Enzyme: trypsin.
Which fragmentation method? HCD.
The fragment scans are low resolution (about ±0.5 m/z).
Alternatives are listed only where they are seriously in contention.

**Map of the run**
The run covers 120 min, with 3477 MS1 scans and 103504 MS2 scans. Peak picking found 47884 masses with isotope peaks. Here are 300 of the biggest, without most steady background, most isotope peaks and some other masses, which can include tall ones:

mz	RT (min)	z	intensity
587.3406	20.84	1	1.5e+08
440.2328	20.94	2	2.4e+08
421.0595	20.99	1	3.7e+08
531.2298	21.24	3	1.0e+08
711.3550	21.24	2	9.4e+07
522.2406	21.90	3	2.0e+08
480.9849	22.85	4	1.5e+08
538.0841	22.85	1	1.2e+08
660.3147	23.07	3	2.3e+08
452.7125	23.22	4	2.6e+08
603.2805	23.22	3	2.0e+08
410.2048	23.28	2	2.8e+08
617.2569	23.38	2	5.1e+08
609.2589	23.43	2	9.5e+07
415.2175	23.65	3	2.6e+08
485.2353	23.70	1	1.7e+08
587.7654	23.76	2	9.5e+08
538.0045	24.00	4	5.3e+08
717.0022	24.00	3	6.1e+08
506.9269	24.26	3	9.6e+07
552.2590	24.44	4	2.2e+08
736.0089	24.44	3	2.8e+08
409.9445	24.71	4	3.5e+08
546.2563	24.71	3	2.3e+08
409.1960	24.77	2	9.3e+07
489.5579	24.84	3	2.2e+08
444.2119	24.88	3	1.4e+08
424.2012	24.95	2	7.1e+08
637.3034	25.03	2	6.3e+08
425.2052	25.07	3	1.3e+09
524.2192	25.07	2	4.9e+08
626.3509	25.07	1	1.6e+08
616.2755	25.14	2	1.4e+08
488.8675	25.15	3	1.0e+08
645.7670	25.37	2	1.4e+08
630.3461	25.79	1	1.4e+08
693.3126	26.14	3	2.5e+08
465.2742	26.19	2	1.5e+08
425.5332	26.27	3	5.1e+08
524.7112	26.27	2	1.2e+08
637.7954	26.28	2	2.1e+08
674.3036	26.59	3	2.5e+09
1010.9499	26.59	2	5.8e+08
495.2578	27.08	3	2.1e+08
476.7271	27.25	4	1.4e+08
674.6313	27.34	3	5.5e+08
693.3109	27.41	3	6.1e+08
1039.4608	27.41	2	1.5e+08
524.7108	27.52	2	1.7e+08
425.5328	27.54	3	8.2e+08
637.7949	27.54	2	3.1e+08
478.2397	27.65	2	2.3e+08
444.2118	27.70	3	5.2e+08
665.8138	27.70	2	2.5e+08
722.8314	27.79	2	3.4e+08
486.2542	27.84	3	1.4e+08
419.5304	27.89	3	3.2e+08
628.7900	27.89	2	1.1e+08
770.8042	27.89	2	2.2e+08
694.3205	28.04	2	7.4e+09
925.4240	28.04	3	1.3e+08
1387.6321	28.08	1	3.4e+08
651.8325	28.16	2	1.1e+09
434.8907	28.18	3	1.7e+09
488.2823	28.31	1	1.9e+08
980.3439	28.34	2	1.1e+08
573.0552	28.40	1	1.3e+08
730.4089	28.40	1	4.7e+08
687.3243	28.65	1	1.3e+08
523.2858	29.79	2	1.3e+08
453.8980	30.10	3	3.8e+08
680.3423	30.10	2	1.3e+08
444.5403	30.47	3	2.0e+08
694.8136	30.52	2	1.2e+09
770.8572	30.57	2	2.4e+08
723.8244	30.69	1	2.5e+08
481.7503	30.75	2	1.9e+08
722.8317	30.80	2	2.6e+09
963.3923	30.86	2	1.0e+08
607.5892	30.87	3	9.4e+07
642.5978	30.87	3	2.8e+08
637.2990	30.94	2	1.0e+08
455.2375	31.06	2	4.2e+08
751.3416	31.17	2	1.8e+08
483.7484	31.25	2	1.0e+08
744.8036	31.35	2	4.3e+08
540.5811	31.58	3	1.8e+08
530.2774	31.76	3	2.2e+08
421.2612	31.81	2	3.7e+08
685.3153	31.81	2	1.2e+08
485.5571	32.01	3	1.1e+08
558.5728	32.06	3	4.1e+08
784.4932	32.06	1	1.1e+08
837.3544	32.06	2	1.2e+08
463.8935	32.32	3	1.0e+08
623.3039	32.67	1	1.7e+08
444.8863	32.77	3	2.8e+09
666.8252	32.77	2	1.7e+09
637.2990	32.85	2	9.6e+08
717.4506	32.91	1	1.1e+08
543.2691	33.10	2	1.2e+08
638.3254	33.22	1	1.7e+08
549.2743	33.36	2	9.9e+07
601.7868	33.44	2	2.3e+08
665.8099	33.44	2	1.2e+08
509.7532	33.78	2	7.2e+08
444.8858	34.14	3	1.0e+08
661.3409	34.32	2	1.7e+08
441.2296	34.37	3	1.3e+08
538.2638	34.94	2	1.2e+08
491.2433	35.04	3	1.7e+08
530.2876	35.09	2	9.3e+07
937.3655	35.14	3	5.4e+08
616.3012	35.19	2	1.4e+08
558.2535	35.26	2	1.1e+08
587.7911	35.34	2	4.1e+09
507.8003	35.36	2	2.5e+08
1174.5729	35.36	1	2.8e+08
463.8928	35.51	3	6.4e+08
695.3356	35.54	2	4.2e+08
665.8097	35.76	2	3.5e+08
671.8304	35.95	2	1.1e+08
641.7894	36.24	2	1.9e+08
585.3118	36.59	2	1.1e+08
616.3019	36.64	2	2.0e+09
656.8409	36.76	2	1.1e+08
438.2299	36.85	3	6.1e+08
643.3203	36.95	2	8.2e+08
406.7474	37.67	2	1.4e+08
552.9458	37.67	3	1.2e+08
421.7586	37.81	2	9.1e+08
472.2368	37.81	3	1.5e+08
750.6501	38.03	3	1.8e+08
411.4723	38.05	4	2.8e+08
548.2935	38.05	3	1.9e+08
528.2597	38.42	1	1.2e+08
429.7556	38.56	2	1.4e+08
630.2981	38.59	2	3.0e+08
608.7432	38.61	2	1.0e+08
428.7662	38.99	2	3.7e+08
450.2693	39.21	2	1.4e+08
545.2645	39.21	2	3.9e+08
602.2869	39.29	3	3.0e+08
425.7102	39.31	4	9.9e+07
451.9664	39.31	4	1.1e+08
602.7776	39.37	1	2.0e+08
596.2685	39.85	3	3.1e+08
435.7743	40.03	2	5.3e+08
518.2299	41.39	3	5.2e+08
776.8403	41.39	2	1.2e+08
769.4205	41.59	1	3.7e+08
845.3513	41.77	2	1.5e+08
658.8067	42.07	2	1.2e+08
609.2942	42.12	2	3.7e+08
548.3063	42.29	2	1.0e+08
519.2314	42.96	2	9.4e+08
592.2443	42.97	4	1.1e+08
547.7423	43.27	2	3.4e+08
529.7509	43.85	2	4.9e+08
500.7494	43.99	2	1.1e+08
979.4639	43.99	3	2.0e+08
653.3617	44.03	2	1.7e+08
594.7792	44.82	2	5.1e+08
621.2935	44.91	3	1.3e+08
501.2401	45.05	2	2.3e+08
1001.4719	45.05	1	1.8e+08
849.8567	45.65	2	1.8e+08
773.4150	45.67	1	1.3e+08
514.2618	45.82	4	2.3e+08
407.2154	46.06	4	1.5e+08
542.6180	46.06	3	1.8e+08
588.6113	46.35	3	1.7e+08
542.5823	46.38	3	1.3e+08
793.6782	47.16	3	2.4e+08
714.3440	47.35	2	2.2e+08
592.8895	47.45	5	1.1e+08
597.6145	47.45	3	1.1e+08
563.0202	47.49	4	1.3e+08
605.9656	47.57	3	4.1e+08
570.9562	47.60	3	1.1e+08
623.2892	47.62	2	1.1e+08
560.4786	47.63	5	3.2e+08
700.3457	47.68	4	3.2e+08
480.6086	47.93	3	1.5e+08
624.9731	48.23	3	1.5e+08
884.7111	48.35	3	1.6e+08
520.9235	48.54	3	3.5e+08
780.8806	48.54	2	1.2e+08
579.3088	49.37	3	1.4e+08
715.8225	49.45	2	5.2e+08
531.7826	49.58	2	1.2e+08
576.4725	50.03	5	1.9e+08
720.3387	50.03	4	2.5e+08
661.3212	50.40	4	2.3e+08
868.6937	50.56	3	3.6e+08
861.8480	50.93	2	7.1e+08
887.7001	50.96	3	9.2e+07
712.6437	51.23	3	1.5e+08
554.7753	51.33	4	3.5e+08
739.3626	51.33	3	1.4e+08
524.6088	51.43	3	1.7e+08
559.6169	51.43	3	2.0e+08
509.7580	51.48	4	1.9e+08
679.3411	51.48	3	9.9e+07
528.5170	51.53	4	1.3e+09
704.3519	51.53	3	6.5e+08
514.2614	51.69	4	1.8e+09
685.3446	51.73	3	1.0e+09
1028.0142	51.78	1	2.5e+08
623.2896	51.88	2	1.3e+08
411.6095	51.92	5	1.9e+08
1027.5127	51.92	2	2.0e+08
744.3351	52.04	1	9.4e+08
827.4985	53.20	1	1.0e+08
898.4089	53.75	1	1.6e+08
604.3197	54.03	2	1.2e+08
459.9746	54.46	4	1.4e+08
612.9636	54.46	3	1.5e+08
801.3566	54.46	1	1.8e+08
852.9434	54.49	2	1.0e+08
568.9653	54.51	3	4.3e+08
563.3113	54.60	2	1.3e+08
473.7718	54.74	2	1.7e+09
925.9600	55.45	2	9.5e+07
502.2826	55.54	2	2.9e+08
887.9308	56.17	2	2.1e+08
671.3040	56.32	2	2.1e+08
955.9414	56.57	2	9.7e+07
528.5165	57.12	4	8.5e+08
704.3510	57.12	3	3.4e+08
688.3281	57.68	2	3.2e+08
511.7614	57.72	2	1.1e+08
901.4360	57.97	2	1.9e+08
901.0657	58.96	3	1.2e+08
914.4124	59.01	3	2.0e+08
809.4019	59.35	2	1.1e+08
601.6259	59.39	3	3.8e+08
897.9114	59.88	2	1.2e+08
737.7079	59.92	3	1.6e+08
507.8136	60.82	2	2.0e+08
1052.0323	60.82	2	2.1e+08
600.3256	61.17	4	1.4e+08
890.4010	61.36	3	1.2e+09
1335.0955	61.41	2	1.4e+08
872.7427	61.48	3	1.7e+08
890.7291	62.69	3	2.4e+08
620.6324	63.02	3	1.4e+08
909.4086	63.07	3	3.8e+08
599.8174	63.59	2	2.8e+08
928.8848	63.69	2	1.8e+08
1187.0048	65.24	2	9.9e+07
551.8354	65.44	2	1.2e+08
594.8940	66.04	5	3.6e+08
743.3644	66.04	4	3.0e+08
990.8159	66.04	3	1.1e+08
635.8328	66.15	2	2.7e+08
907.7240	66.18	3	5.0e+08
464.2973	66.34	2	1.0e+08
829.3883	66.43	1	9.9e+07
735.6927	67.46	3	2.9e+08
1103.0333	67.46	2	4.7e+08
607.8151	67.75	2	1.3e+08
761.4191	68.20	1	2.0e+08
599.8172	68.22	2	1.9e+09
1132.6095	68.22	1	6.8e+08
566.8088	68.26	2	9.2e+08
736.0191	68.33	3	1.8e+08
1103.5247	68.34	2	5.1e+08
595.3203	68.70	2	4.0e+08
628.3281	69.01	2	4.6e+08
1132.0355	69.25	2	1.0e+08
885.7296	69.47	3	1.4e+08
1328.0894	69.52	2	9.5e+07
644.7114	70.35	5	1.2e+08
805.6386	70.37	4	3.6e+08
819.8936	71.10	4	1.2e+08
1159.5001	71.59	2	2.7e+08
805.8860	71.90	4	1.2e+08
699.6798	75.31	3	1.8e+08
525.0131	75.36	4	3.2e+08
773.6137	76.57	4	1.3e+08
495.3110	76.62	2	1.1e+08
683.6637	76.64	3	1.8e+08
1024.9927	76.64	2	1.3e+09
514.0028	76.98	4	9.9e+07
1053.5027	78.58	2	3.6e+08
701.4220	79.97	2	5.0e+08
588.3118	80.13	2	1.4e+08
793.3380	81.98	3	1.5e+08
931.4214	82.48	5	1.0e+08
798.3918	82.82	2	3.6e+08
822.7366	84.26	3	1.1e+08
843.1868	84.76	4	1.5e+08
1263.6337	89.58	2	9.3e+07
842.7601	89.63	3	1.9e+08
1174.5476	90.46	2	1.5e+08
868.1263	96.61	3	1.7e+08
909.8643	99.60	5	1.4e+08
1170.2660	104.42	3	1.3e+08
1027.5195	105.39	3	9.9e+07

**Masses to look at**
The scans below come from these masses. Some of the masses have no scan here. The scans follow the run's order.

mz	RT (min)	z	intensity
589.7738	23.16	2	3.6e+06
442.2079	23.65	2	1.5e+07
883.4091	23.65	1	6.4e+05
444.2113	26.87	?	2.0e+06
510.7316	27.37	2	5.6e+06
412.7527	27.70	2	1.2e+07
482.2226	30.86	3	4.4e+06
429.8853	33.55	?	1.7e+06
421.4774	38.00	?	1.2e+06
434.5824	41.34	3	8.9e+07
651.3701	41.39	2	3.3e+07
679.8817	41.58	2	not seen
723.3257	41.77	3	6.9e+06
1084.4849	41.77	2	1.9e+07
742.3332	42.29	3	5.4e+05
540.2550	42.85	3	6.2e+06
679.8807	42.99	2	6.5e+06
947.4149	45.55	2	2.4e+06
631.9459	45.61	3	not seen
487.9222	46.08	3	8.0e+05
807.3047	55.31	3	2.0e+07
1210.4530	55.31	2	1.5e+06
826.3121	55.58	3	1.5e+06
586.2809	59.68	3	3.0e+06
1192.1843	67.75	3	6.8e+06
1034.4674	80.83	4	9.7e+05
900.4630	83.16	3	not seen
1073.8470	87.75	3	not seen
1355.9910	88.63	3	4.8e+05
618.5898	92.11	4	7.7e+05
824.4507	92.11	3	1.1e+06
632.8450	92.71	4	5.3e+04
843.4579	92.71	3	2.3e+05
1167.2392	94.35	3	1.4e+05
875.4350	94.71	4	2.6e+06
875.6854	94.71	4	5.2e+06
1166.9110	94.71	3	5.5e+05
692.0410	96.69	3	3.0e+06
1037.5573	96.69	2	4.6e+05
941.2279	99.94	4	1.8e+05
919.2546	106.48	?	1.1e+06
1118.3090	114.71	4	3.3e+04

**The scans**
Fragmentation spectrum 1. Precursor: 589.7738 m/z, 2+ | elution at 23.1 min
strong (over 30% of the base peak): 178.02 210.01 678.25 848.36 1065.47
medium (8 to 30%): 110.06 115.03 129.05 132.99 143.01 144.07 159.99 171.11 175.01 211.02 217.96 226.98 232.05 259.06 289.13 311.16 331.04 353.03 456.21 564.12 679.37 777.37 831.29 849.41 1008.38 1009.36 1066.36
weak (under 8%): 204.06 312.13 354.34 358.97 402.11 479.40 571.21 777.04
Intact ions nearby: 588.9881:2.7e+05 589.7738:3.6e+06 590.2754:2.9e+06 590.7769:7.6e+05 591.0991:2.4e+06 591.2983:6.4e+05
Interpretation: IGC[+57.0215]AVNTC[+57.0215]QR
Confidence in the match: confident
Peak annotations: 175.01 y(1) | 564.12 y(4) | 678.25 y(5) | 777.37 y(6) | 848.36 y(7) | 1008.38 y(8) | 1065.47 y(9) | 171.11 b(2) | 331.04 b(3) | 402.11 b(4) | 831.29 y(7)-NH3 | 143.01 a(2) | 679.37 y(5) isotope | 849.41 y(7) isotope | 1066.36 y(9) isotope

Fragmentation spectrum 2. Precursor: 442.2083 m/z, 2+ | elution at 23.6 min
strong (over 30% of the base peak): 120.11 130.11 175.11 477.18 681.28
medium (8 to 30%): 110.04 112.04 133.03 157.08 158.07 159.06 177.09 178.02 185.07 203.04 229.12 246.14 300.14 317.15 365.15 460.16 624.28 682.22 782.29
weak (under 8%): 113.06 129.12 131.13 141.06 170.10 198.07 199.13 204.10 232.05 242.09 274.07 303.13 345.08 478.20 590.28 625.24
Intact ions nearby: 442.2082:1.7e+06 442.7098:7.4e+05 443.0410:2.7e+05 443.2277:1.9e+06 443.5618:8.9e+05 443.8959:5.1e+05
Interpretation: TTGFC[+57.0215]AAR
Confidence in the match: confident
Peak annotations: 246.14 y(2) | 317.15 y(3) | 477.18 y(4) | 624.28 y(5) | 681.28 y(6) | 782.29 y(7) | 203.04 b(2) | 157.08 y(1)-H2O | 229.12 y(2)-NH3 | 300.14 y(3)-NH3 | 460.16 y(4)-NH3 | 185.07 b(2)-H2O | 242.09 b(3)-H2O | 232.05 a(3) | 175.11 y(1) or a(2) | 120.11 imm. F | 478.20 y(4) isotope | 625.24 y(5) isotope | 682.22 y(6) isotope

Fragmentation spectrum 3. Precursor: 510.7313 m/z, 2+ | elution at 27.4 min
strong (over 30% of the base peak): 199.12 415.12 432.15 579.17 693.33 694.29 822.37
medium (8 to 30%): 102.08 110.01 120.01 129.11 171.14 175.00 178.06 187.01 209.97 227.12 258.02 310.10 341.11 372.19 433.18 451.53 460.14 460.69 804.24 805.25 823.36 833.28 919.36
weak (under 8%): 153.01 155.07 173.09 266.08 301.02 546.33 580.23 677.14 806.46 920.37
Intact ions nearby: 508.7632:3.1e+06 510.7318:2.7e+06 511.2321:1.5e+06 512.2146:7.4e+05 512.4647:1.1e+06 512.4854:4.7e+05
Interpretation: TPENFPC[+57.0215]R
Confidence in the match: confident
Peak annotations: 175.00 y(1) | 432.15 y(3) | 579.17 y(4) | 693.33 y(5) | 822.37 y(6) | 919.36 y(7) | 460.14 y(7) 2+ | 199.12 b(2) | 415.12 y(3)-NH3 | 804.24 y(6)-H2O | 310.10 b(3)-H2O | 171.14 a(2) | 120.01 imm. F | 433.18 y(3) isotope | 580.23 y(4) isotope | 694.29 y(5) isotope | 823.36 y(6) isotope | 920.37 y(7) isotope

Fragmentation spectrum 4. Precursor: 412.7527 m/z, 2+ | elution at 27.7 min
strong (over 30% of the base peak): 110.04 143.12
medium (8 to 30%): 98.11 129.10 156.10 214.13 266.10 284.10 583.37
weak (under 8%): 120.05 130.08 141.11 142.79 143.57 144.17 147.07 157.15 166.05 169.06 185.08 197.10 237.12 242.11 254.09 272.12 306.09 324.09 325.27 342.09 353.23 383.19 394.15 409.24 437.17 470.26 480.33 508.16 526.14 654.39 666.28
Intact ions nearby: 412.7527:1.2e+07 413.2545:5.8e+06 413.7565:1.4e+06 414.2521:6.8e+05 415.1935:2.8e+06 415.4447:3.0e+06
Interpretation: KLLDAHK
Confidence in the match: probable
Peak annotations: 147.07 y(1) | 284.10 y(2) | 583.37 y(5) | 242.11 b(2) | 129.10 y(1)-H2O | 266.10 y(2)-H2O | 214.13 a(2) | 110.04 imm. H

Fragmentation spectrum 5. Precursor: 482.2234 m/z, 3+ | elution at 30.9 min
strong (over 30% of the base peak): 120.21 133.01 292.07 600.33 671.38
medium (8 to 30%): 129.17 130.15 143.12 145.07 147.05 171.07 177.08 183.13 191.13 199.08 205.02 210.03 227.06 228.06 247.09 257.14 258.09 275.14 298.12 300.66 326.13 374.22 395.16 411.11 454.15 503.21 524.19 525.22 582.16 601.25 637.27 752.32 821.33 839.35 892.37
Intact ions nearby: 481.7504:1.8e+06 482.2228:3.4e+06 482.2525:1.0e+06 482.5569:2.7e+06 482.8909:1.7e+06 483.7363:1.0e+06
Interpretation: [+57.0215]-ISHELDSASSEVN
Confidence in the match: likely
Alternative assignments: ISH[+57.0215]ELDSASSEVN (unlikely)
Peak annotations (top candidate): 133.01 y(1) | 171.07 b(1) | 258.09 b(2) | 395.16 b(3) | 524.19 b(4) | 637.27 b(5) | 752.32 b(6) | 839.35 b(7) | 821.33 b(7)-H2O | 411.11 b(7)-H2O 2+ | 892.37 b(8)-H2O | 143.12 a(1)

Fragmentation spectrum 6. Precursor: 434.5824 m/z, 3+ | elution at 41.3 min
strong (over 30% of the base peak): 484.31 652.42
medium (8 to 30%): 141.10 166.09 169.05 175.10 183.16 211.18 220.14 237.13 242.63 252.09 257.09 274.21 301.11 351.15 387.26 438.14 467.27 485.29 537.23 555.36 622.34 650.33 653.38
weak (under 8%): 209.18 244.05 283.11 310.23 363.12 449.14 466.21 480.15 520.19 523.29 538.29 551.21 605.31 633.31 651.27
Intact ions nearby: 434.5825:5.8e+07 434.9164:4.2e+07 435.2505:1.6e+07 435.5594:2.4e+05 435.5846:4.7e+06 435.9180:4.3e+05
Interpretation: VHNEGLPAPIVR
Confidence in the match: confident
Peak annotations: 175.10 y(1) | 274.21 y(2) | 387.26 y(3) | 484.31 y(4) | 242.63 y(4) 2+ | 555.36 y(5) | 652.42 y(6) | 237.13 b(2) | 351.15 b(3) | 480.15 b(4) | 537.23 b(5) | 650.33 b(6) | 520.19 b(5)-NH3 | 633.31 b(6)-NH3 | 209.18 a(2) | 467.27 y(4)-NH3 or y(9)-H2O 2+ | 485.29 y(4) isotope | 651.27 b(6) isotope | 653.38 y(6) isotope

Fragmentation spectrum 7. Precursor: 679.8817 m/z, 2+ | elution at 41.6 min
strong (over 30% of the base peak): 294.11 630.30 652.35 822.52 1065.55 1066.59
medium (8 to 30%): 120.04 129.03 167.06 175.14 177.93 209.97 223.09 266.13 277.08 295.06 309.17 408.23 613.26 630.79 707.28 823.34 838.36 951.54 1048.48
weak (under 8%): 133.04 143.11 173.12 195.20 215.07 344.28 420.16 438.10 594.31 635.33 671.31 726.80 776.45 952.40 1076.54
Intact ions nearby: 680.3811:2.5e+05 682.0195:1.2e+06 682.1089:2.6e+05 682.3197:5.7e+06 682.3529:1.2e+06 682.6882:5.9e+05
Compared with scan 6, the neutral mass is about 57.02 Da heavier. Shared peaks include scan 6's y(1) and y(6). Moved by the same mass: scan 6's b(2) to 294.11, b(3) to 408.23, b(5) to 594.31, b(6) to 707.28.
Interpretation: VH[+57.0215]NEGLPAPIVR
Confidence in the match: probable
Peak annotations: 175.14 y(1) | 652.35 y(6) | 822.52 y(8) | 951.54 y(9) | 1065.55 y(10) | 630.30 y(11) 2+ | 294.11 b(2) | 408.23 b(3) | 594.31 b(5) | 707.28 b(6) | 438.10 b(8) 2+ | 635.33 y(6)-NH3 | 1048.48 y(10)-NH3 | 277.08 b(2)-NH3 | 266.13 a(2) | 776.45 a(7) | 823.34 y(8) isotope | 952.40 y(9) isotope | 1066.59 y(10) isotope

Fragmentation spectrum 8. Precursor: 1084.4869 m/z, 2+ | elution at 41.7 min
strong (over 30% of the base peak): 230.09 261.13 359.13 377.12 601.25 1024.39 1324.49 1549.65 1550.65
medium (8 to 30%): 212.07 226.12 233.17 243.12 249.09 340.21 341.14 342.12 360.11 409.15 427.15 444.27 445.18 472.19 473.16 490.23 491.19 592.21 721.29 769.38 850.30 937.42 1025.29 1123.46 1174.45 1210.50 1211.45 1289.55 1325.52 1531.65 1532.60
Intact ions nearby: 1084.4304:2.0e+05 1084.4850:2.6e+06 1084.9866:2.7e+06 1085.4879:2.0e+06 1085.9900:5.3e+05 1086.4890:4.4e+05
Interpretation: QTFLEPQNSVSSEETDDNK
Confidence in the match: confident
Peak annotations: 261.13 y(2) | 491.19 y(4) | 592.21 y(5) | 721.29 y(6) | 850.30 y(7) | 937.42 y(8) | 1024.39 y(9) | 1123.46 y(10) | 1210.50 y(11) | 1324.49 y(12) | 1549.65 y(14) | 230.09 b(2) | 377.12 b(3) | 490.23 b(4) | 243.12 y(2)-H2O | 1531.65 y(14)-H2O | 1532.60 y(14)-NH3 | 212.07 b(2)-H2O | 359.13 b(3)-H2O | 472.19 b(4)-H2O | 601.25 b(5)-H2O | 1025.29 y(9) isotope | 1211.45 y(11) isotope | 1325.52 y(12) isotope | 1550.65 y(14) isotope

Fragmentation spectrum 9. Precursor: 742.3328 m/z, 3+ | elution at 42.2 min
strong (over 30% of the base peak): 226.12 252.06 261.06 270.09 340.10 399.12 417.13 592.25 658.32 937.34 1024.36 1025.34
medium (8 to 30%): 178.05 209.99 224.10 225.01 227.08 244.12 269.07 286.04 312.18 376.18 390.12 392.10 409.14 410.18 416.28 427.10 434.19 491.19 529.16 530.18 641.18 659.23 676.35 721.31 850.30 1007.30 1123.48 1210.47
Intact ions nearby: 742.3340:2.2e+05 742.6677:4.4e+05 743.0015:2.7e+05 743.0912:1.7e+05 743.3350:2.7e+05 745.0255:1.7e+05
Interpretation: [+57.0215]-QTFLEPQNSVSSEETDDNK
Confidence in the match: possible
Peak annotations: 261.06 y(2) | 376.18 y(3) | 491.19 y(4) | 592.25 y(5) | 721.31 y(6) | 850.30 y(7) | 937.34 y(8) | 1024.36 y(9) | 1123.48 y(10) | 1210.47 y(11) | 434.19 b(3) | 676.35 b(5) | 244.12 y(2)-NH3 | 269.07 b(2)-H2O | 270.09 b(2)-NH3 | 417.13 b(3)-NH3 | 530.18 b(4)-NH3 | 658.32 b(5)-H2O | 1025.34 y(9) isotope

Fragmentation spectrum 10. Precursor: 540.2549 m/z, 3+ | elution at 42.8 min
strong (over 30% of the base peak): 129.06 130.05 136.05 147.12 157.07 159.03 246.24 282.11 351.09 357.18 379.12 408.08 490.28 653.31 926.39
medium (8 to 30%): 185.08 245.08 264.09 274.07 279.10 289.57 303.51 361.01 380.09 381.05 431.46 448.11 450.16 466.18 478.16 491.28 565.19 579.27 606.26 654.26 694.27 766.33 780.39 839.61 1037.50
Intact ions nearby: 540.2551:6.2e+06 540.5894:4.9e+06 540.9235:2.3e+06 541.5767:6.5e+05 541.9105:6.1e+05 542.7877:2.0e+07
Interpretation: SPGSHVQSWYDEVK
Confidence in the match: confident
Peak annotations: 147.12 y(1) | 246.24 y(2) | 490.28 y(4) | 653.31 y(5) | 926.39 y(7) | 766.33 y(13) 2+ | 185.08 b(2) | 466.18 b(5) | 780.39 b(8) | 129.06 y(1)-H2O | 130.05 y(1)-NH3 | 357.18 y(3)-H2O | 1037.50 y(8)-NH3 | 448.11 b(5)-H2O | 157.07 a(2) | 565.19 b(6) or b(10) 2+ | 136.05 imm. Y | 159.03 imm. W | 491.28 y(4) isotope | 654.26 y(5) isotope

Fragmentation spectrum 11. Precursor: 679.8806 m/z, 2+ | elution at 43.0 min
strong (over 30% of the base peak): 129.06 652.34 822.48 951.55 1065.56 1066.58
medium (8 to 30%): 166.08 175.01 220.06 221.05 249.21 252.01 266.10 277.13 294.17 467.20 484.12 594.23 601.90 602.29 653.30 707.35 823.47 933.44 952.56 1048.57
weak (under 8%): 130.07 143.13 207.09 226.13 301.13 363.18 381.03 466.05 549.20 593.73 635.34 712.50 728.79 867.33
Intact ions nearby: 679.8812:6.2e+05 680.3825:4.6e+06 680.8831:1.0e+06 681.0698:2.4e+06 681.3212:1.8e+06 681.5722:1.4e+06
The same precursor as scan 7. A modification may sit on another residue here, which would move the fragments between the two sites. The peaks in common include scan 7's b(2), b(5), b(6), y(1), y(6), y(8), y(9) and y(10).
Interpretation: [+57.0215]-VHNEGLPAPIVR
Confidence in the match: possible
Alternative assignments: VH[+57.0215]NEGLPAPIVR (unlikely)
Peak annotations (top candidate): 175.01 y(1) | 484.12 y(4) | 652.34 y(6) | 822.48 y(8) | 951.55 y(9) | 1065.56 y(10) | 601.90 y(11) 2+ | 294.17 b(2) | 594.23 b(5) | 707.35 b(6) | 635.34 y(6)-NH3 | 933.44 y(9)-H2O | 1048.57 y(10)-NH3 | 277.13 b(2)-NH3 | 129.06 a(1) | 266.10 a(2) | 467.20 y(4)-NH3 or y(9)-H2O 2+ | 653.30 y(6) isotope | 823.47 y(8) isotope | 952.56 y(9) isotope | 1066.58 y(10) isotope

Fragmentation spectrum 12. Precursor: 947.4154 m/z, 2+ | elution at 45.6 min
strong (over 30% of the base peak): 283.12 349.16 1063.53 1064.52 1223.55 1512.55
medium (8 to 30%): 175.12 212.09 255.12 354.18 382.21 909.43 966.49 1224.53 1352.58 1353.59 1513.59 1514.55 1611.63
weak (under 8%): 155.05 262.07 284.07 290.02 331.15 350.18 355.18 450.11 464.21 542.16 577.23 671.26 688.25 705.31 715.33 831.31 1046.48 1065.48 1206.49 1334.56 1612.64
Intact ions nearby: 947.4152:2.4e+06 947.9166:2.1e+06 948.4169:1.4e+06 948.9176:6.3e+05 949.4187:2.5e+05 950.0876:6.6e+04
Interpretation: PGGAVC[+57.0215]EC[+57.0215]PGGFQLDSSR
Confidence in the match: confident
Peak annotations: 175.12 y(1) | 262.07 y(2) | 349.16 y(3) | 464.21 y(4) | 577.23 y(5) | 705.31 y(6) | 909.43 y(8) | 966.49 y(9) | 1063.53 y(10) | 1223.55 y(11) | 1352.58 y(12) | 1512.55 y(13) | 1611.63 y(14) | 155.05 b(2) | 212.09 b(3) | 283.12 b(4) | 382.21 b(5) | 542.16 b(6) | 671.26 b(7) | 831.31 b(8) | 331.15 y(3)-H2O | 688.25 y(6)-NH3 | 1046.48 y(10)-NH3 | 1206.49 y(11)-NH3 | 1334.56 y(12)-H2O | 255.12 a(4) | 354.18 a(5) | 350.18 y(3) isotope | 1064.52 y(10) isotope | 1224.53 y(11) isotope | 1353.59 y(12) isotope | 1513.59 y(13) isotope | 1612.64 y(14) isotope

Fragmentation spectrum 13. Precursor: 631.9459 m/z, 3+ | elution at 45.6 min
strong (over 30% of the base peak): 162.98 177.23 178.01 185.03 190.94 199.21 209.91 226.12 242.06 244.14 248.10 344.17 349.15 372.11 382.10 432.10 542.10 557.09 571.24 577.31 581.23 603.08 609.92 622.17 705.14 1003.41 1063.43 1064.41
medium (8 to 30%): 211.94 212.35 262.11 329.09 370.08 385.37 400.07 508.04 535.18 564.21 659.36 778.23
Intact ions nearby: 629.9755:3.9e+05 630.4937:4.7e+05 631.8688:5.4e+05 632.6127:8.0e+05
Same neutral mass as scan 12, in a different charge state and at about the same time. Recurring here: that scan's b(3), b(5), b(6), y(2), y(3), y(5), y(6) and y(10).
Interpretation: PGGAVC[+57.0215]EC[+57.0215]PGGFQLDSSR
Confidence in the match: probable
Peak annotations: 262.11 y(2) | 349.15 y(3) | 577.31 y(5) | 705.14 y(6) | 1063.43 y(10) | 211.94 b(3) | 382.10 b(5) | 542.10 b(6) | 659.36 b(13) 2+ | 1064.41 y(10) isotope

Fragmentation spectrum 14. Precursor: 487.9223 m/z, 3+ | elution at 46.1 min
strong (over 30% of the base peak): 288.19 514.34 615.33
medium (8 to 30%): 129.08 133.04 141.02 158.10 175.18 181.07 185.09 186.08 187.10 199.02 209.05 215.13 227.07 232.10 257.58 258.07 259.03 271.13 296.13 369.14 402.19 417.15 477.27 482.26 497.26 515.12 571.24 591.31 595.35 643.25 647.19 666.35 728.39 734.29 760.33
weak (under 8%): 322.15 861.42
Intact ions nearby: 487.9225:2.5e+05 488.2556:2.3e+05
Interpretation: [+57.0215]-KFSGPC[+57.0215]ITPEIR
Confidence in the match: likely
Peak annotations: 175.18 y(1) | 288.19 y(2) | 417.15 y(3) | 514.34 y(4) | 615.33 y(5) | 728.39 y(6) | 477.27 b(4) | 734.29 b(6) | 271.13 y(2)-NH3 | 497.26 y(4)-NH3 | 402.19 b(3)-H2O | 158.10 a(1) or y(1)-NH3

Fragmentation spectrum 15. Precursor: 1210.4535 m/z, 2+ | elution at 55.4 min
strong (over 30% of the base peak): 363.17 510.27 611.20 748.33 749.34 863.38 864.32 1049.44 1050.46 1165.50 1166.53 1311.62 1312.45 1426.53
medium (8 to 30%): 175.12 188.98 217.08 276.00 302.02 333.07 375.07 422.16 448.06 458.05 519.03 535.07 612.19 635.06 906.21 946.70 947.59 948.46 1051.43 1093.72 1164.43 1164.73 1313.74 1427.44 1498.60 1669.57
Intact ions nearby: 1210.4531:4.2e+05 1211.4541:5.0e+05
Interpretation: SEDGSDC[+57.0215]GDADFDWDHTFSTR
Confidence in the match: confident
Peak annotations: 175.12 y(1) | 276.00 y(2) | 363.17 y(3) | 510.27 y(4) | 611.20 y(5) | 748.33 y(6) | 863.38 y(7) | 1049.44 y(8) | 1164.43 y(9) | 1311.62 y(10) | 1426.53 y(11) | 1669.57 y(14) | 217.08 b(2) | 458.05 b(5)-H2O | 188.98 a(2) | 448.06 a(5) | 906.21 b(9)-NH3 or y(15)-H2O 2+ | 612.19 y(5) isotope | 1050.46 y(8) isotope | 1427.44 y(11) isotope

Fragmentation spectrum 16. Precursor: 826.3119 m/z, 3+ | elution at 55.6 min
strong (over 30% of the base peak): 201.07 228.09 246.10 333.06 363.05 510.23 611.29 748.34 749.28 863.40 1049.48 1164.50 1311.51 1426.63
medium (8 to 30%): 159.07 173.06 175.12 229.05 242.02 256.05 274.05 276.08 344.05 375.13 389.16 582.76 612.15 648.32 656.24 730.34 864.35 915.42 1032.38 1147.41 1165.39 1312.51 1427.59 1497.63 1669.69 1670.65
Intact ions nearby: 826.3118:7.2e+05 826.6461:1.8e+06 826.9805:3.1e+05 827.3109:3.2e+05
Compared with scan 15, the neutral mass is about 57.02 Da heavier. Shared peaks include scan 15's y(5), y(6), y(7), y(8), y(9), y(10), y(11) and y(14). Moved by the same mass: that scan's b(2) to 274.05.
Interpretation: [+57.0215]-SEDGSDC[+57.0215]GDADFDWDHTFSTR
Confidence in the match: likely
Peak annotations: 175.12 y(1) | 276.08 y(2) | 363.05 y(3) | 510.23 y(4) | 611.29 y(5) | 748.34 y(6) | 375.13 y(6) 2+ | 863.40 y(7) | 1049.48 y(8) | 1164.50 y(9) | 582.76 y(9) 2+ | 1311.51 y(10) | 656.24 y(10) 2+ | 1426.63 y(11) | 1497.63 y(12) | 1669.69 y(14) | 915.42 y(15) 2+ | 274.05 b(2) | 389.16 b(3) | 730.34 y(6)-H2O | 1032.38 y(8)-NH3 | 1147.41 y(9)-NH3 | 256.05 b(2)-H2O | 246.10 a(2) | 648.32 b(12)-H2O 2+ or b(6) | 159.07 imm. W | 612.15 y(5) isotope | 864.35 y(7) isotope | 1165.39 y(9) isotope | 1312.51 y(10) isotope | 1427.59 y(11) isotope | 1670.65 y(14) isotope

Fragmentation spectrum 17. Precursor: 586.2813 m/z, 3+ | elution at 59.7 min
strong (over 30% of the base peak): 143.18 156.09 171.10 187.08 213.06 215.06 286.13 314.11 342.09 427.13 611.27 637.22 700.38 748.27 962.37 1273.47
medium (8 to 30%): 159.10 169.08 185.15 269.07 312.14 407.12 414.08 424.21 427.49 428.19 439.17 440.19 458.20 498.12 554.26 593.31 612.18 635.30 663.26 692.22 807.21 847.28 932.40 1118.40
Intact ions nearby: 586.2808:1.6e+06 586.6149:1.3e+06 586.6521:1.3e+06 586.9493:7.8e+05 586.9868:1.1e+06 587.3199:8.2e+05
Interpretation: VDVAVPDVDVHGPDWH
Confidence in the match: confident
Peak annotations: 156.09 y(1) | 342.09 y(2) | 554.26 y(4) | 611.27 y(5) | 748.27 y(6) | 847.28 y(7) | 424.21 y(7) 2+ | 962.37 y(8) | 1273.47 y(11) | 637.22 y(11) 2+ | 458.20 y(12) 3+ | 215.06 b(2) | 314.11 b(3) | 439.17 y(3)-H2O | 187.08 a(2) | 286.13 a(3) | 593.31 b(12)-H2O 2+ or y(5)-H2O | 159.10 imm. W | 612.18 y(5) isotope

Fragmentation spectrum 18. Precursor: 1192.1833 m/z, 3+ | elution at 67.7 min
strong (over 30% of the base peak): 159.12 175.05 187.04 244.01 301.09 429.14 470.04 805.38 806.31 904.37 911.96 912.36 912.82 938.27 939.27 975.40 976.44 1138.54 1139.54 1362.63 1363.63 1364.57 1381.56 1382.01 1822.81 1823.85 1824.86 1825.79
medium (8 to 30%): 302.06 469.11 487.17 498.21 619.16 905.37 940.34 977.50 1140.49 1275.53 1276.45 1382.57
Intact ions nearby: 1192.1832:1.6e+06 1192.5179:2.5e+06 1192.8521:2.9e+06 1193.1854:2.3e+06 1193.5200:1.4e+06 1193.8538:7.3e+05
Interpretation: SVDQGLSQPTDDSC[+57.0215]FDPYTVSHYAVGEEWER
Confidence in the match: probable
Peak annotations: 175.05 y(1) | 619.16 y(4) | 805.38 y(6) | 904.37 y(7) | 975.40 y(8) | 1138.54 y(9) | 1275.53 y(10) | 1362.63 y(11) | 1822.81 y(15) | 911.96 y(15) 2+ | 187.04 b(2) | 487.17 b(5) | 469.11 b(5)-H2O | 159.12 imm. W | 806.31 y(6) isotope

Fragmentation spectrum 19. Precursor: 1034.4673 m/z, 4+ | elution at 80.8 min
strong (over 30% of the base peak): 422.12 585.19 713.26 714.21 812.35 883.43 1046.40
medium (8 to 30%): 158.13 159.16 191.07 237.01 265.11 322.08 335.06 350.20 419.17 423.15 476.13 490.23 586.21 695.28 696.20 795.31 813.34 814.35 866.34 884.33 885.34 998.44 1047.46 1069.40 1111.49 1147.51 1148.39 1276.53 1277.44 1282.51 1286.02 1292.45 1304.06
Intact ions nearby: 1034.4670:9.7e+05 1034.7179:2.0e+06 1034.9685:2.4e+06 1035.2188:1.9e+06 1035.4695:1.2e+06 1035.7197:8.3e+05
Interpretation: MKYWGVASFLQKGN[+0.9840]DDHWIVDTDYDTYAVQYSC[+57.0215]R isolated at M+2
Confidence in the match: likely
Alternative assignments: MKYWGVASFLQ[+0.9840]KGNDDHWIVDTDYDTYAVQYSC[+57.0215]R isolated at M+2 (unlikely)
Peak annotations (top candidate): 335.06 y(2) | 422.12 y(3) | 585.19 y(4) | 713.26 y(5) | 812.35 y(6) | 883.43 y(7) | 1046.40 y(8) | 1147.51 y(9) | 419.17 b(7) 2+ | 158.13 y(1)-NH3 | 695.28 y(5)-H2O | 696.20 y(5)-NH3 | 795.31 y(6)-NH3 | 866.34 y(7)-NH3 | 1069.40 y(17)-NH3 2+ or y(17)-H2O 2+ | 159.16 imm. W | 586.21 y(4) isotope | 714.21 y(5) isotope | 813.34 y(6) isotope | 884.33 y(7) isotope | 1047.46 y(8) isotope | 1148.39 y(9) isotope

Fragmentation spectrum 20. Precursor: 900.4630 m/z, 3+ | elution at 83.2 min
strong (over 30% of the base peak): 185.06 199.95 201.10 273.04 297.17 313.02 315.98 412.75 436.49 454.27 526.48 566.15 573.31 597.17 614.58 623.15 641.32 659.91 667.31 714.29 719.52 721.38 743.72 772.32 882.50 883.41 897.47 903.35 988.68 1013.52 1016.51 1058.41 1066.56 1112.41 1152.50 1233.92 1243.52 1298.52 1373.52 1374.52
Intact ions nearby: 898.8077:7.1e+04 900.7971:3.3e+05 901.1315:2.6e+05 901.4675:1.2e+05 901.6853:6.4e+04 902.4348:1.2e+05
Interpretation: [+57.0215]-KLEGDSTDLNDQIAELQAQIAELK
Confidence in the match: unlikely
Alternative assignments: KLEGDSTD[+57.0215]LNDQIAELQAQIAELK (unlikely)
Peak annotations (top candidate): 573.31 y(5) | 772.32 y(7) | 1013.52 y(9) | 903.35 b(8) | 1016.51 b(9) | 623.15 b(11) 2+ | 1373.52 b(12) | 743.72 b(13) 2+ | 1374.52 b(12) isotope

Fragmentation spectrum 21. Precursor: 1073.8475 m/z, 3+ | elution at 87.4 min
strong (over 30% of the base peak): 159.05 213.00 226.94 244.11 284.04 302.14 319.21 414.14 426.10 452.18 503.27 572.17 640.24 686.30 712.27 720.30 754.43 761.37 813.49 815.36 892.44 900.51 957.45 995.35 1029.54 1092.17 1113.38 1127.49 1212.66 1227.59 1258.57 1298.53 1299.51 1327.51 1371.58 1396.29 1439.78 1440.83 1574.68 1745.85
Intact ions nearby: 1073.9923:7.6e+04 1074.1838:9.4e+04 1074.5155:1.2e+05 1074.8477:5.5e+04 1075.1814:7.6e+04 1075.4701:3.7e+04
Interpretation: no peptide assigned

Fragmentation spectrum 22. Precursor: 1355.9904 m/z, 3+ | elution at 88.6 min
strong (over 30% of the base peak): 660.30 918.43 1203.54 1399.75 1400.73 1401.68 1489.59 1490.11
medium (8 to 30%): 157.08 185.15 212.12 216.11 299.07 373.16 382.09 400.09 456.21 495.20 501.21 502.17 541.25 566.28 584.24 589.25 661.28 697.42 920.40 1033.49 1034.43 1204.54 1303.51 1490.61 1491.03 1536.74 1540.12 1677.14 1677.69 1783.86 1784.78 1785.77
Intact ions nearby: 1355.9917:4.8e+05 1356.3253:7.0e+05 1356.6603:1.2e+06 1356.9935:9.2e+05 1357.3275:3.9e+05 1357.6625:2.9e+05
Interpretation: ALSQTTISWTPFQESSEYIISC[+57.0215]HPVGIDEEPLQFR
Confidence in the match: probable
Peak annotations: 660.30 y(5) | 918.43 y(7) | 1033.49 y(8) | 1203.54 y(10) | 1399.75 y(12) | 1536.74 y(13) | 1783.86 y(15) | 1303.51 y(22) 2+ | 1489.59 y(25) 2+ | 1540.12 y(26) 2+ | 185.15 b(2) | 400.09 b(4) | 501.21 b(5) | 1677.69 b(15) | 584.24 b(6)-H2O | 697.42 b(7)-H2O | 157.08 a(2) or y(1)-H2O | 661.28 y(5) isotope | 1204.54 y(10) isotope | 1400.73 y(12) isotope | 1784.78 y(15) isotope

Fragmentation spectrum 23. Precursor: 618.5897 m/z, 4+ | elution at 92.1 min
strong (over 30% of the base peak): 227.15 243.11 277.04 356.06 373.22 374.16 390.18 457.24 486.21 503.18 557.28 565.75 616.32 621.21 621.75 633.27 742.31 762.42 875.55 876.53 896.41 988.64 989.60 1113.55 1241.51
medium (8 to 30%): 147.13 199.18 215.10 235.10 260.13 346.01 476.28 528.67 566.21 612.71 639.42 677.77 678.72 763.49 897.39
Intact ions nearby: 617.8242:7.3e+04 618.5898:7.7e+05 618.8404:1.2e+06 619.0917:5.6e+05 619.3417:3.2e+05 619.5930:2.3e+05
Interpretation: KPLHYAADC[+57.0215]GQLEILEFLLLK
Confidence in the match: confident
Peak annotations: 147.13 y(1) | 260.13 y(2) | 373.22 y(3) | 486.21 y(4) | 633.27 y(5) | 762.42 y(6) | 875.55 y(7) | 988.64 y(8) | 476.28 b(4) | 639.42 b(5) | 896.41 b(8) | 528.67 b(9) 2+ | 1113.55 b(10) | 557.28 b(10) 2+ | 1241.51 b(11) | 621.21 b(11) 2+ | 677.77 b(12) 2+ | 742.31 b(13) 2+ | 612.71 b(11)-NH3 2+ or b(11)-H2O 2+ | 616.32 y(10) 2+ or y(5)-NH3 | 763.49 y(6) isotope | 876.53 y(7) isotope | 897.39 b(8) isotope | 989.60 y(8) isotope

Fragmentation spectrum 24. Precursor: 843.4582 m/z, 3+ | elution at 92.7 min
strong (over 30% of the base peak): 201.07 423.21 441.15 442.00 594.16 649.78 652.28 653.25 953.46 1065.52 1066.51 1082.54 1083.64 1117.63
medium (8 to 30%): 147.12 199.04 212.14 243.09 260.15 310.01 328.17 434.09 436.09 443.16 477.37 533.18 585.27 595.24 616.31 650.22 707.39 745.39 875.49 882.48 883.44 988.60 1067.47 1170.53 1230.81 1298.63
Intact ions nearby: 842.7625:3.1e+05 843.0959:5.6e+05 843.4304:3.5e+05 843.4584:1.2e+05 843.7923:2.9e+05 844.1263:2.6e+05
Against scan 23, this peptide measures about 57.02 Da heavier. Recurring here: scan 23's y(1), y(2), y(7) and y(8). Shifted by that mass, divided by the ion's charge: that scan's b(4) to 533.18, b(8) to 953.46, b(10) to 1170.53, b(11) to 1298.63, b(11) 2+ to 649.78.
Interpretation: [+57.0215]-KPLHYAADC[+57.0215]GQLEILEFLLLK
Confidence in the match: possible
Alternative assignments: KPLH[+57.0215]YAADC[+57.0215]GQLEILEFLLLK (unlikely)
Peak annotations (top candidate): 147.12 y(1) | 260.15 y(2) | 875.49 y(7) | 988.60 y(8) | 1117.63 y(9) | 1230.81 y(10) | 199.04 b(3) 2+ | 533.18 b(4) | 953.46 b(8) | 477.37 b(8) 2+ | 1170.53 b(10) | 1298.63 b(11) | 649.78 b(11) 2+ | 243.09 y(2)-NH3 | 745.39 y(6)-NH3 | 616.31 y(10) 2+ or y(5)-NH3

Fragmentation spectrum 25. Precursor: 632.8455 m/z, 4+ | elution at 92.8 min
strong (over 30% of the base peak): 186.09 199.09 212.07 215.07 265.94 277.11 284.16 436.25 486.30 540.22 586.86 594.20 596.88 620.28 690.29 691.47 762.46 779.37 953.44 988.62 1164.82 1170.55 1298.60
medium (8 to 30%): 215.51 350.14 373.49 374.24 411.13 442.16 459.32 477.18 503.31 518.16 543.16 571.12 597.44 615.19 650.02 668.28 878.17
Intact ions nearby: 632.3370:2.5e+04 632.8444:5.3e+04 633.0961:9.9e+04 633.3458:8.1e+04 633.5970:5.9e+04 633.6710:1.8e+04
Interpretation: [+57.0215]-KPLHYAADC[+57.0215]GQLEILEFLLLK
Confidence in the match: unlikely
Peak annotations: 486.30 y(4) | 762.46 y(6) | 988.62 y(8) | 186.09 b(1) | 199.09 b(3) 2+ | 953.44 b(8) | 477.18 b(8) 2+ | 1170.55 b(10) | 1298.60 b(11) | 650.02 b(11) 2+ | 668.28 a(5)

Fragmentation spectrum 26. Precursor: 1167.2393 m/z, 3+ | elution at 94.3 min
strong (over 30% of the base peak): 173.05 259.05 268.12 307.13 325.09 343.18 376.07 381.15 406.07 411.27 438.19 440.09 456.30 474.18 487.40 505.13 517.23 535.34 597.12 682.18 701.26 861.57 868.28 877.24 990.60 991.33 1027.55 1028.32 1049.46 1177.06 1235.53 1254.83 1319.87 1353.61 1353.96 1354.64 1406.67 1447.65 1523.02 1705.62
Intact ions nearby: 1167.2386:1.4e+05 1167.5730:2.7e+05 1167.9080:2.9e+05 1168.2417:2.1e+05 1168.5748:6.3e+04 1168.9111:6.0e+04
Interpretation: GPSTLDELFEELDKN[+0.9840]GDGEVSFEEFQVLVKK
Confidence in the match: likely
Peak annotations: 487.40 y(4) | 861.57 y(7) | 990.60 y(8) | 1353.61 y(11) | 877.24 y(15) 2+ | 1027.55 y(18) 2+ | 1523.02 y(26) 2+ | 343.18 b(4) | 456.30 b(5)

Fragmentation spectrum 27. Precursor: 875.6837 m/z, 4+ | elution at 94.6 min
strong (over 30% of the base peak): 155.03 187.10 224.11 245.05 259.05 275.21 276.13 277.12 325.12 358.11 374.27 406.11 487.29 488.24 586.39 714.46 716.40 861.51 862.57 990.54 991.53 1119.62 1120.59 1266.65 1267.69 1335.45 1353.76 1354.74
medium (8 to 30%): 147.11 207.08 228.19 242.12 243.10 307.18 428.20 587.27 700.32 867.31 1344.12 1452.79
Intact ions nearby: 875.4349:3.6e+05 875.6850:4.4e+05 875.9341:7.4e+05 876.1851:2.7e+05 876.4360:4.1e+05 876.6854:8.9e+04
Interpretation: GPSTLDELFEELDKN[+0.9840]GDGEVSFEEFQVLVKK
Confidence in the match: possible
Alternative assignments: GPSTLDELFEELDKNGDGEVSFEEFQVLVKK isolated at M+1 (unlikely)
Peak annotations (top candidate): 147.11 y(1) | 275.21 y(2) | 374.27 y(3) | 487.29 y(4) | 586.39 y(5) | 714.46 y(6) | 861.51 y(7) | 990.54 y(8) | 1119.62 y(9) | 1266.65 y(10) | 1353.76 y(11) | 1452.79 y(12) | 1344.12 y(23) 2+ | 155.03 b(2) | 242.12 b(3) | 700.32 b(7) | 224.11 b(3)-H2O | 325.12 b(4)-H2O | 428.20 a(5) | 587.27 y(5) isotope | 862.57 y(7) isotope | 991.53 y(8) isotope | 1120.59 y(9) isotope | 1267.69 y(10) isotope | 1354.74 y(11) isotope

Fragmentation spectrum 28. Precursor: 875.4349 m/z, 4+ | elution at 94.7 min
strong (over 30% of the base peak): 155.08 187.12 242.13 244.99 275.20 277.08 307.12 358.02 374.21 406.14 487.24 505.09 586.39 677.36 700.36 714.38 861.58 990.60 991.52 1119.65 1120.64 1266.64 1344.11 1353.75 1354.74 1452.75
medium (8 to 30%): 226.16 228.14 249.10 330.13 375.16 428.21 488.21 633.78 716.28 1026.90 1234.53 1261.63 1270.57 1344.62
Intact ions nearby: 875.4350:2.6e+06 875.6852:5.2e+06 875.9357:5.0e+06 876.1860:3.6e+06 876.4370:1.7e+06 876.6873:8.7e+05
Interpretation: GPSTLDELFEELDKNGDGEVSFEEFQVLVKK
Confidence in the match: confident
Peak annotations: 275.20 y(2) | 374.21 y(3) | 487.24 y(4) | 586.39 y(5) | 714.38 y(6) | 358.02 y(6) 2+ | 861.58 y(7) | 990.60 y(8) | 1119.65 y(9) | 1266.64 y(10) | 633.78 y(10) 2+ | 1353.75 y(11) | 677.36 y(11) 2+ | 1452.75 y(12) | 1026.90 y(18) 2+ | 1270.57 y(22) 2+ | 1344.11 y(23) 2+ | 155.08 b(2) | 242.13 b(3) | 700.36 b(7) | 428.21 a(5) | 488.21 y(4) isotope | 991.52 y(8) isotope | 1120.64 y(9) isotope | 1354.74 y(11) isotope

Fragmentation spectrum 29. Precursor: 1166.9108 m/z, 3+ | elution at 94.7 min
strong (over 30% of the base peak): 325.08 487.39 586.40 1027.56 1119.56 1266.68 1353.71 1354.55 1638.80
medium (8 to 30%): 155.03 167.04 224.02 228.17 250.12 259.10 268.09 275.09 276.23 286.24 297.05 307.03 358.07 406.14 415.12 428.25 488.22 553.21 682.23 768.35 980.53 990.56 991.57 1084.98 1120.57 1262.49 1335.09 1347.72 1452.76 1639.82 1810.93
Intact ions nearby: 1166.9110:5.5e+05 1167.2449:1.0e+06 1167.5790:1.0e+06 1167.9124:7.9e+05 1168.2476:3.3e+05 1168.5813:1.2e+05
Same neutral mass as scan 28, at another charge and at about the same time. The peaks in common include that scan's y(2), y(4), y(5), y(8), y(9), y(10), y(11) and y(12).
Interpretation: GPSTLDELFEELDKNGDGEVSFEEFQVLVKK
Confidence in the match: probable
Peak annotations: 275.09 y(2) | 487.39 y(4) | 586.40 y(5) | 990.56 y(8) | 1119.56 y(9) | 1266.68 y(10) | 1353.71 y(11) | 1452.76 y(12) | 1638.80 y(14) | 1810.93 y(16) | 1084.98 y(19) 2+ | 155.03 b(2) | 286.24 b(6) 2+ | 224.02 b(3)-H2O | 325.08 b(4)-H2O | 553.21 b(6)-H2O | 682.23 b(7)-H2O | 428.25 a(5) | 1335.09 y(23)-NH3 2+ or y(23)-H2O 2+ | 488.22 y(4) isotope | 991.57 y(8) isotope | 1120.57 y(9) isotope | 1354.55 y(11) isotope | 1639.82 y(14) isotope

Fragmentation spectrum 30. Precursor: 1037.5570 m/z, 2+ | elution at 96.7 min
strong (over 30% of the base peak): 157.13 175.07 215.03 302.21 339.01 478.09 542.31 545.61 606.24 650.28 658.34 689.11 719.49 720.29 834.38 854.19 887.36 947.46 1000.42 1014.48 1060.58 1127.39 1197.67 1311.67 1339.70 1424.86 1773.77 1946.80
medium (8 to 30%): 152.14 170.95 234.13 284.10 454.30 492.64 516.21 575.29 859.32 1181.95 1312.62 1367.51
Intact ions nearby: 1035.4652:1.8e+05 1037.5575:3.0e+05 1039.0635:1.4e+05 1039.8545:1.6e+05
Interpretation: STIANYLNHLIDIGVAGFR
Confidence in the match: confident
Peak annotations: 175.07 y(1) | 606.24 y(6) | 719.49 y(7) | 834.38 y(8) | 947.46 y(9) | 1060.58 y(10) | 1197.67 y(11) | 1311.67 y(12) | 1424.86 y(13) | 887.36 y(16) 2+ | 302.21 b(3) | 650.28 b(6) | 1014.48 b(9) | 157.13 y(1)-H2O | 170.95 b(2)-H2O | 284.10 b(3)-H2O | 859.32 b(8)-H2O | 1312.62 y(12) isotope

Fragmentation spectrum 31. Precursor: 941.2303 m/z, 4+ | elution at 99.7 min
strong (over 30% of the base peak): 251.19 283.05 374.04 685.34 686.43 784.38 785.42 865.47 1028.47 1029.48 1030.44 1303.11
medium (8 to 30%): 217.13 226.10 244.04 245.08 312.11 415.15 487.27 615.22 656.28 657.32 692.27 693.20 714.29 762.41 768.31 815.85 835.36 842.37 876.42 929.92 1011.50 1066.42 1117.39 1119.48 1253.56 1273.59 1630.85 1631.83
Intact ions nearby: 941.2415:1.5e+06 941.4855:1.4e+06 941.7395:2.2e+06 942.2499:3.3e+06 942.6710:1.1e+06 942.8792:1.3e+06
Interpretation: PGQPFELQFLVLENEYQVFVNNKPIC[+57.0215]QFAHR
Confidence in the match: probable
Peak annotations: 312.11 y(2) | 1028.47 y(8) | 1630.85 y(13) | 815.85 y(13) 2+ | 865.47 y(14) 2+ | 929.92 y(15) 2+ | 1303.11 y(21) 2+ | 283.05 b(3) | 656.28 b(6) | 685.34 b(12) 2+ | 1011.50 y(16) 2+ or y(8)-NH3 | 1066.42 b(18) 2+ or y(17)-H2O 2+ | 1253.56 y(20) 2+ or y(10)-NH3 | 1029.48 y(8) isotope | 1631.83 y(13) isotope

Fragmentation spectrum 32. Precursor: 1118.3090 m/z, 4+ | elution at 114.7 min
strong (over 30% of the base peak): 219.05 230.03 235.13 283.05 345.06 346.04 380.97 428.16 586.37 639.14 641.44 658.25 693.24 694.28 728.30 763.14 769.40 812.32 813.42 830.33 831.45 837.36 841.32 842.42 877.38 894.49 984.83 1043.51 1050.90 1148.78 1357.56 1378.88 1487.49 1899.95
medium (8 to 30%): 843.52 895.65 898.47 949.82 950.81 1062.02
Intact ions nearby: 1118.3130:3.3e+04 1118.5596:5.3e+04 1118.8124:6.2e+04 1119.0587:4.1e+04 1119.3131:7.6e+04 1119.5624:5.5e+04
Interpretation: NDDFIELDYTILLHDIASQEIIPWQMQVLWHPQYGTK
Confidence in the match: possible
Peak annotations: 693.24 y(6) | 830.33 y(7) | 1487.49 y(12) | 949.82 y(15) 2+ | 230.03 b(2) | 345.06 b(3) | 694.28 y(6) isotope

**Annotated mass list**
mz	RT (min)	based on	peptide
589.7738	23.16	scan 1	IGC[+57.0215]AVNTC[+57.0215]QR
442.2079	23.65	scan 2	TTGFC[+57.0215]AAR
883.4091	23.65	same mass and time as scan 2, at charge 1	TTGFC[+57.0215]AAR
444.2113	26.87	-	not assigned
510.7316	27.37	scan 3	TPENFPC[+57.0215]R
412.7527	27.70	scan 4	KLLDAHK
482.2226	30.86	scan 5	[+57.0215]-ISHELDSASSEVN (site uncertain)
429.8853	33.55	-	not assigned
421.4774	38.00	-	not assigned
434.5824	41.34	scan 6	VHNEGLPAPIVR
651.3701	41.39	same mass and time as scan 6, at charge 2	VHNEGLPAPIVR
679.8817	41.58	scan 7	VH[+57.0215]NEGLPAPIVR
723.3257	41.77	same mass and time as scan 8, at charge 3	QTFLEPQNSVSSEETDDNK
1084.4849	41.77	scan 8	QTFLEPQNSVSSEETDDNK
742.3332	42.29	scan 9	[+57.0215]-QTFLEPQNSVSSEETDDNK (only a guess)
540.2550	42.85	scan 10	SPGSHVQSWYDEVK
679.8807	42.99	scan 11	[+57.0215]-VHNEGLPAPIVR (site uncertain)
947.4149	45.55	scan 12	PGGAVC[+57.0215]EC[+57.0215]PGGFQLDSSR
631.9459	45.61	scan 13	PGGAVC[+57.0215]EC[+57.0215]PGGFQLDSSR
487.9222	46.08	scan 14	[+57.0215]-KFSGPC[+57.0215]ITPEIR (uncertain)
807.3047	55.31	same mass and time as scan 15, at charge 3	SEDGSDC[+57.0215]GDADFDWDHTFSTR
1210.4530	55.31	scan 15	SEDGSDC[+57.0215]GDADFDWDHTFSTR
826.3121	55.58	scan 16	[+57.0215]-SEDGSDC[+57.0215]GDADFDWDHTFSTR (uncertain)
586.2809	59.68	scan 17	VDVAVPDVDVHGPDWH
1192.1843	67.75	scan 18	SVDQGLSQPTDDSC[+57.0215]FDPYTVSHYAVGEEWER
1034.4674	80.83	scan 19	MKYWGVASFLQKGN[+0.9840]DDHWIVDTDYDTYAVQYSC[+57.0215]R isolated at M+2 (uncertain)
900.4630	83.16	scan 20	[+57.0215]-KLEGDSTDLNDQIAELQAQIAELK (only a guess)
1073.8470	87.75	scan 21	not assigned
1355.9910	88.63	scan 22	ALSQTTISWTPFQESSEYIISC[+57.0215]HPVGIDEEPLQFR
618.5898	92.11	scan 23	KPLHYAADC[+57.0215]GQLEILEFLLLK
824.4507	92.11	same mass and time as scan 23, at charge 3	KPLHYAADC[+57.0215]GQLEILEFLLLK
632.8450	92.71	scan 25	[+57.0215]-KPLHYAADC[+57.0215]GQLEILEFLLLK (only a guess)
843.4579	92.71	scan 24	[+57.0215]-KPLHYAADC[+57.0215]GQLEILEFLLLK (uncertain)
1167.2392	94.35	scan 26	GPSTLDELFEELDKN[+0.9840]GDGEVSFEEFQVLVKK (uncertain)
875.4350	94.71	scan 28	GPSTLDELFEELDKNGDGEVSFEEFQVLVKK
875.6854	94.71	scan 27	GPSTLDELFEELDKN[+0.9840]GDGEVSFEEFQVLVKK (only a guess)
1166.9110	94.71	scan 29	GPSTLDELFEELDKNGDGEVSFEEFQVLVKK
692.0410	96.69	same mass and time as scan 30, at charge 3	STIANYLNHLIDIGVAGFR
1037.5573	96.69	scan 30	STIANYLNHLIDIGVAGFR
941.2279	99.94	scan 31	PGQPFELQFLVLENEYQVFVNNKPIC[+57.0215]QFAHR
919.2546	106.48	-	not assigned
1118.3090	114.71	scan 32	NDDFIELDYTILLHDIASQEIIPWQMQVLWHPQYGTK (uncertain)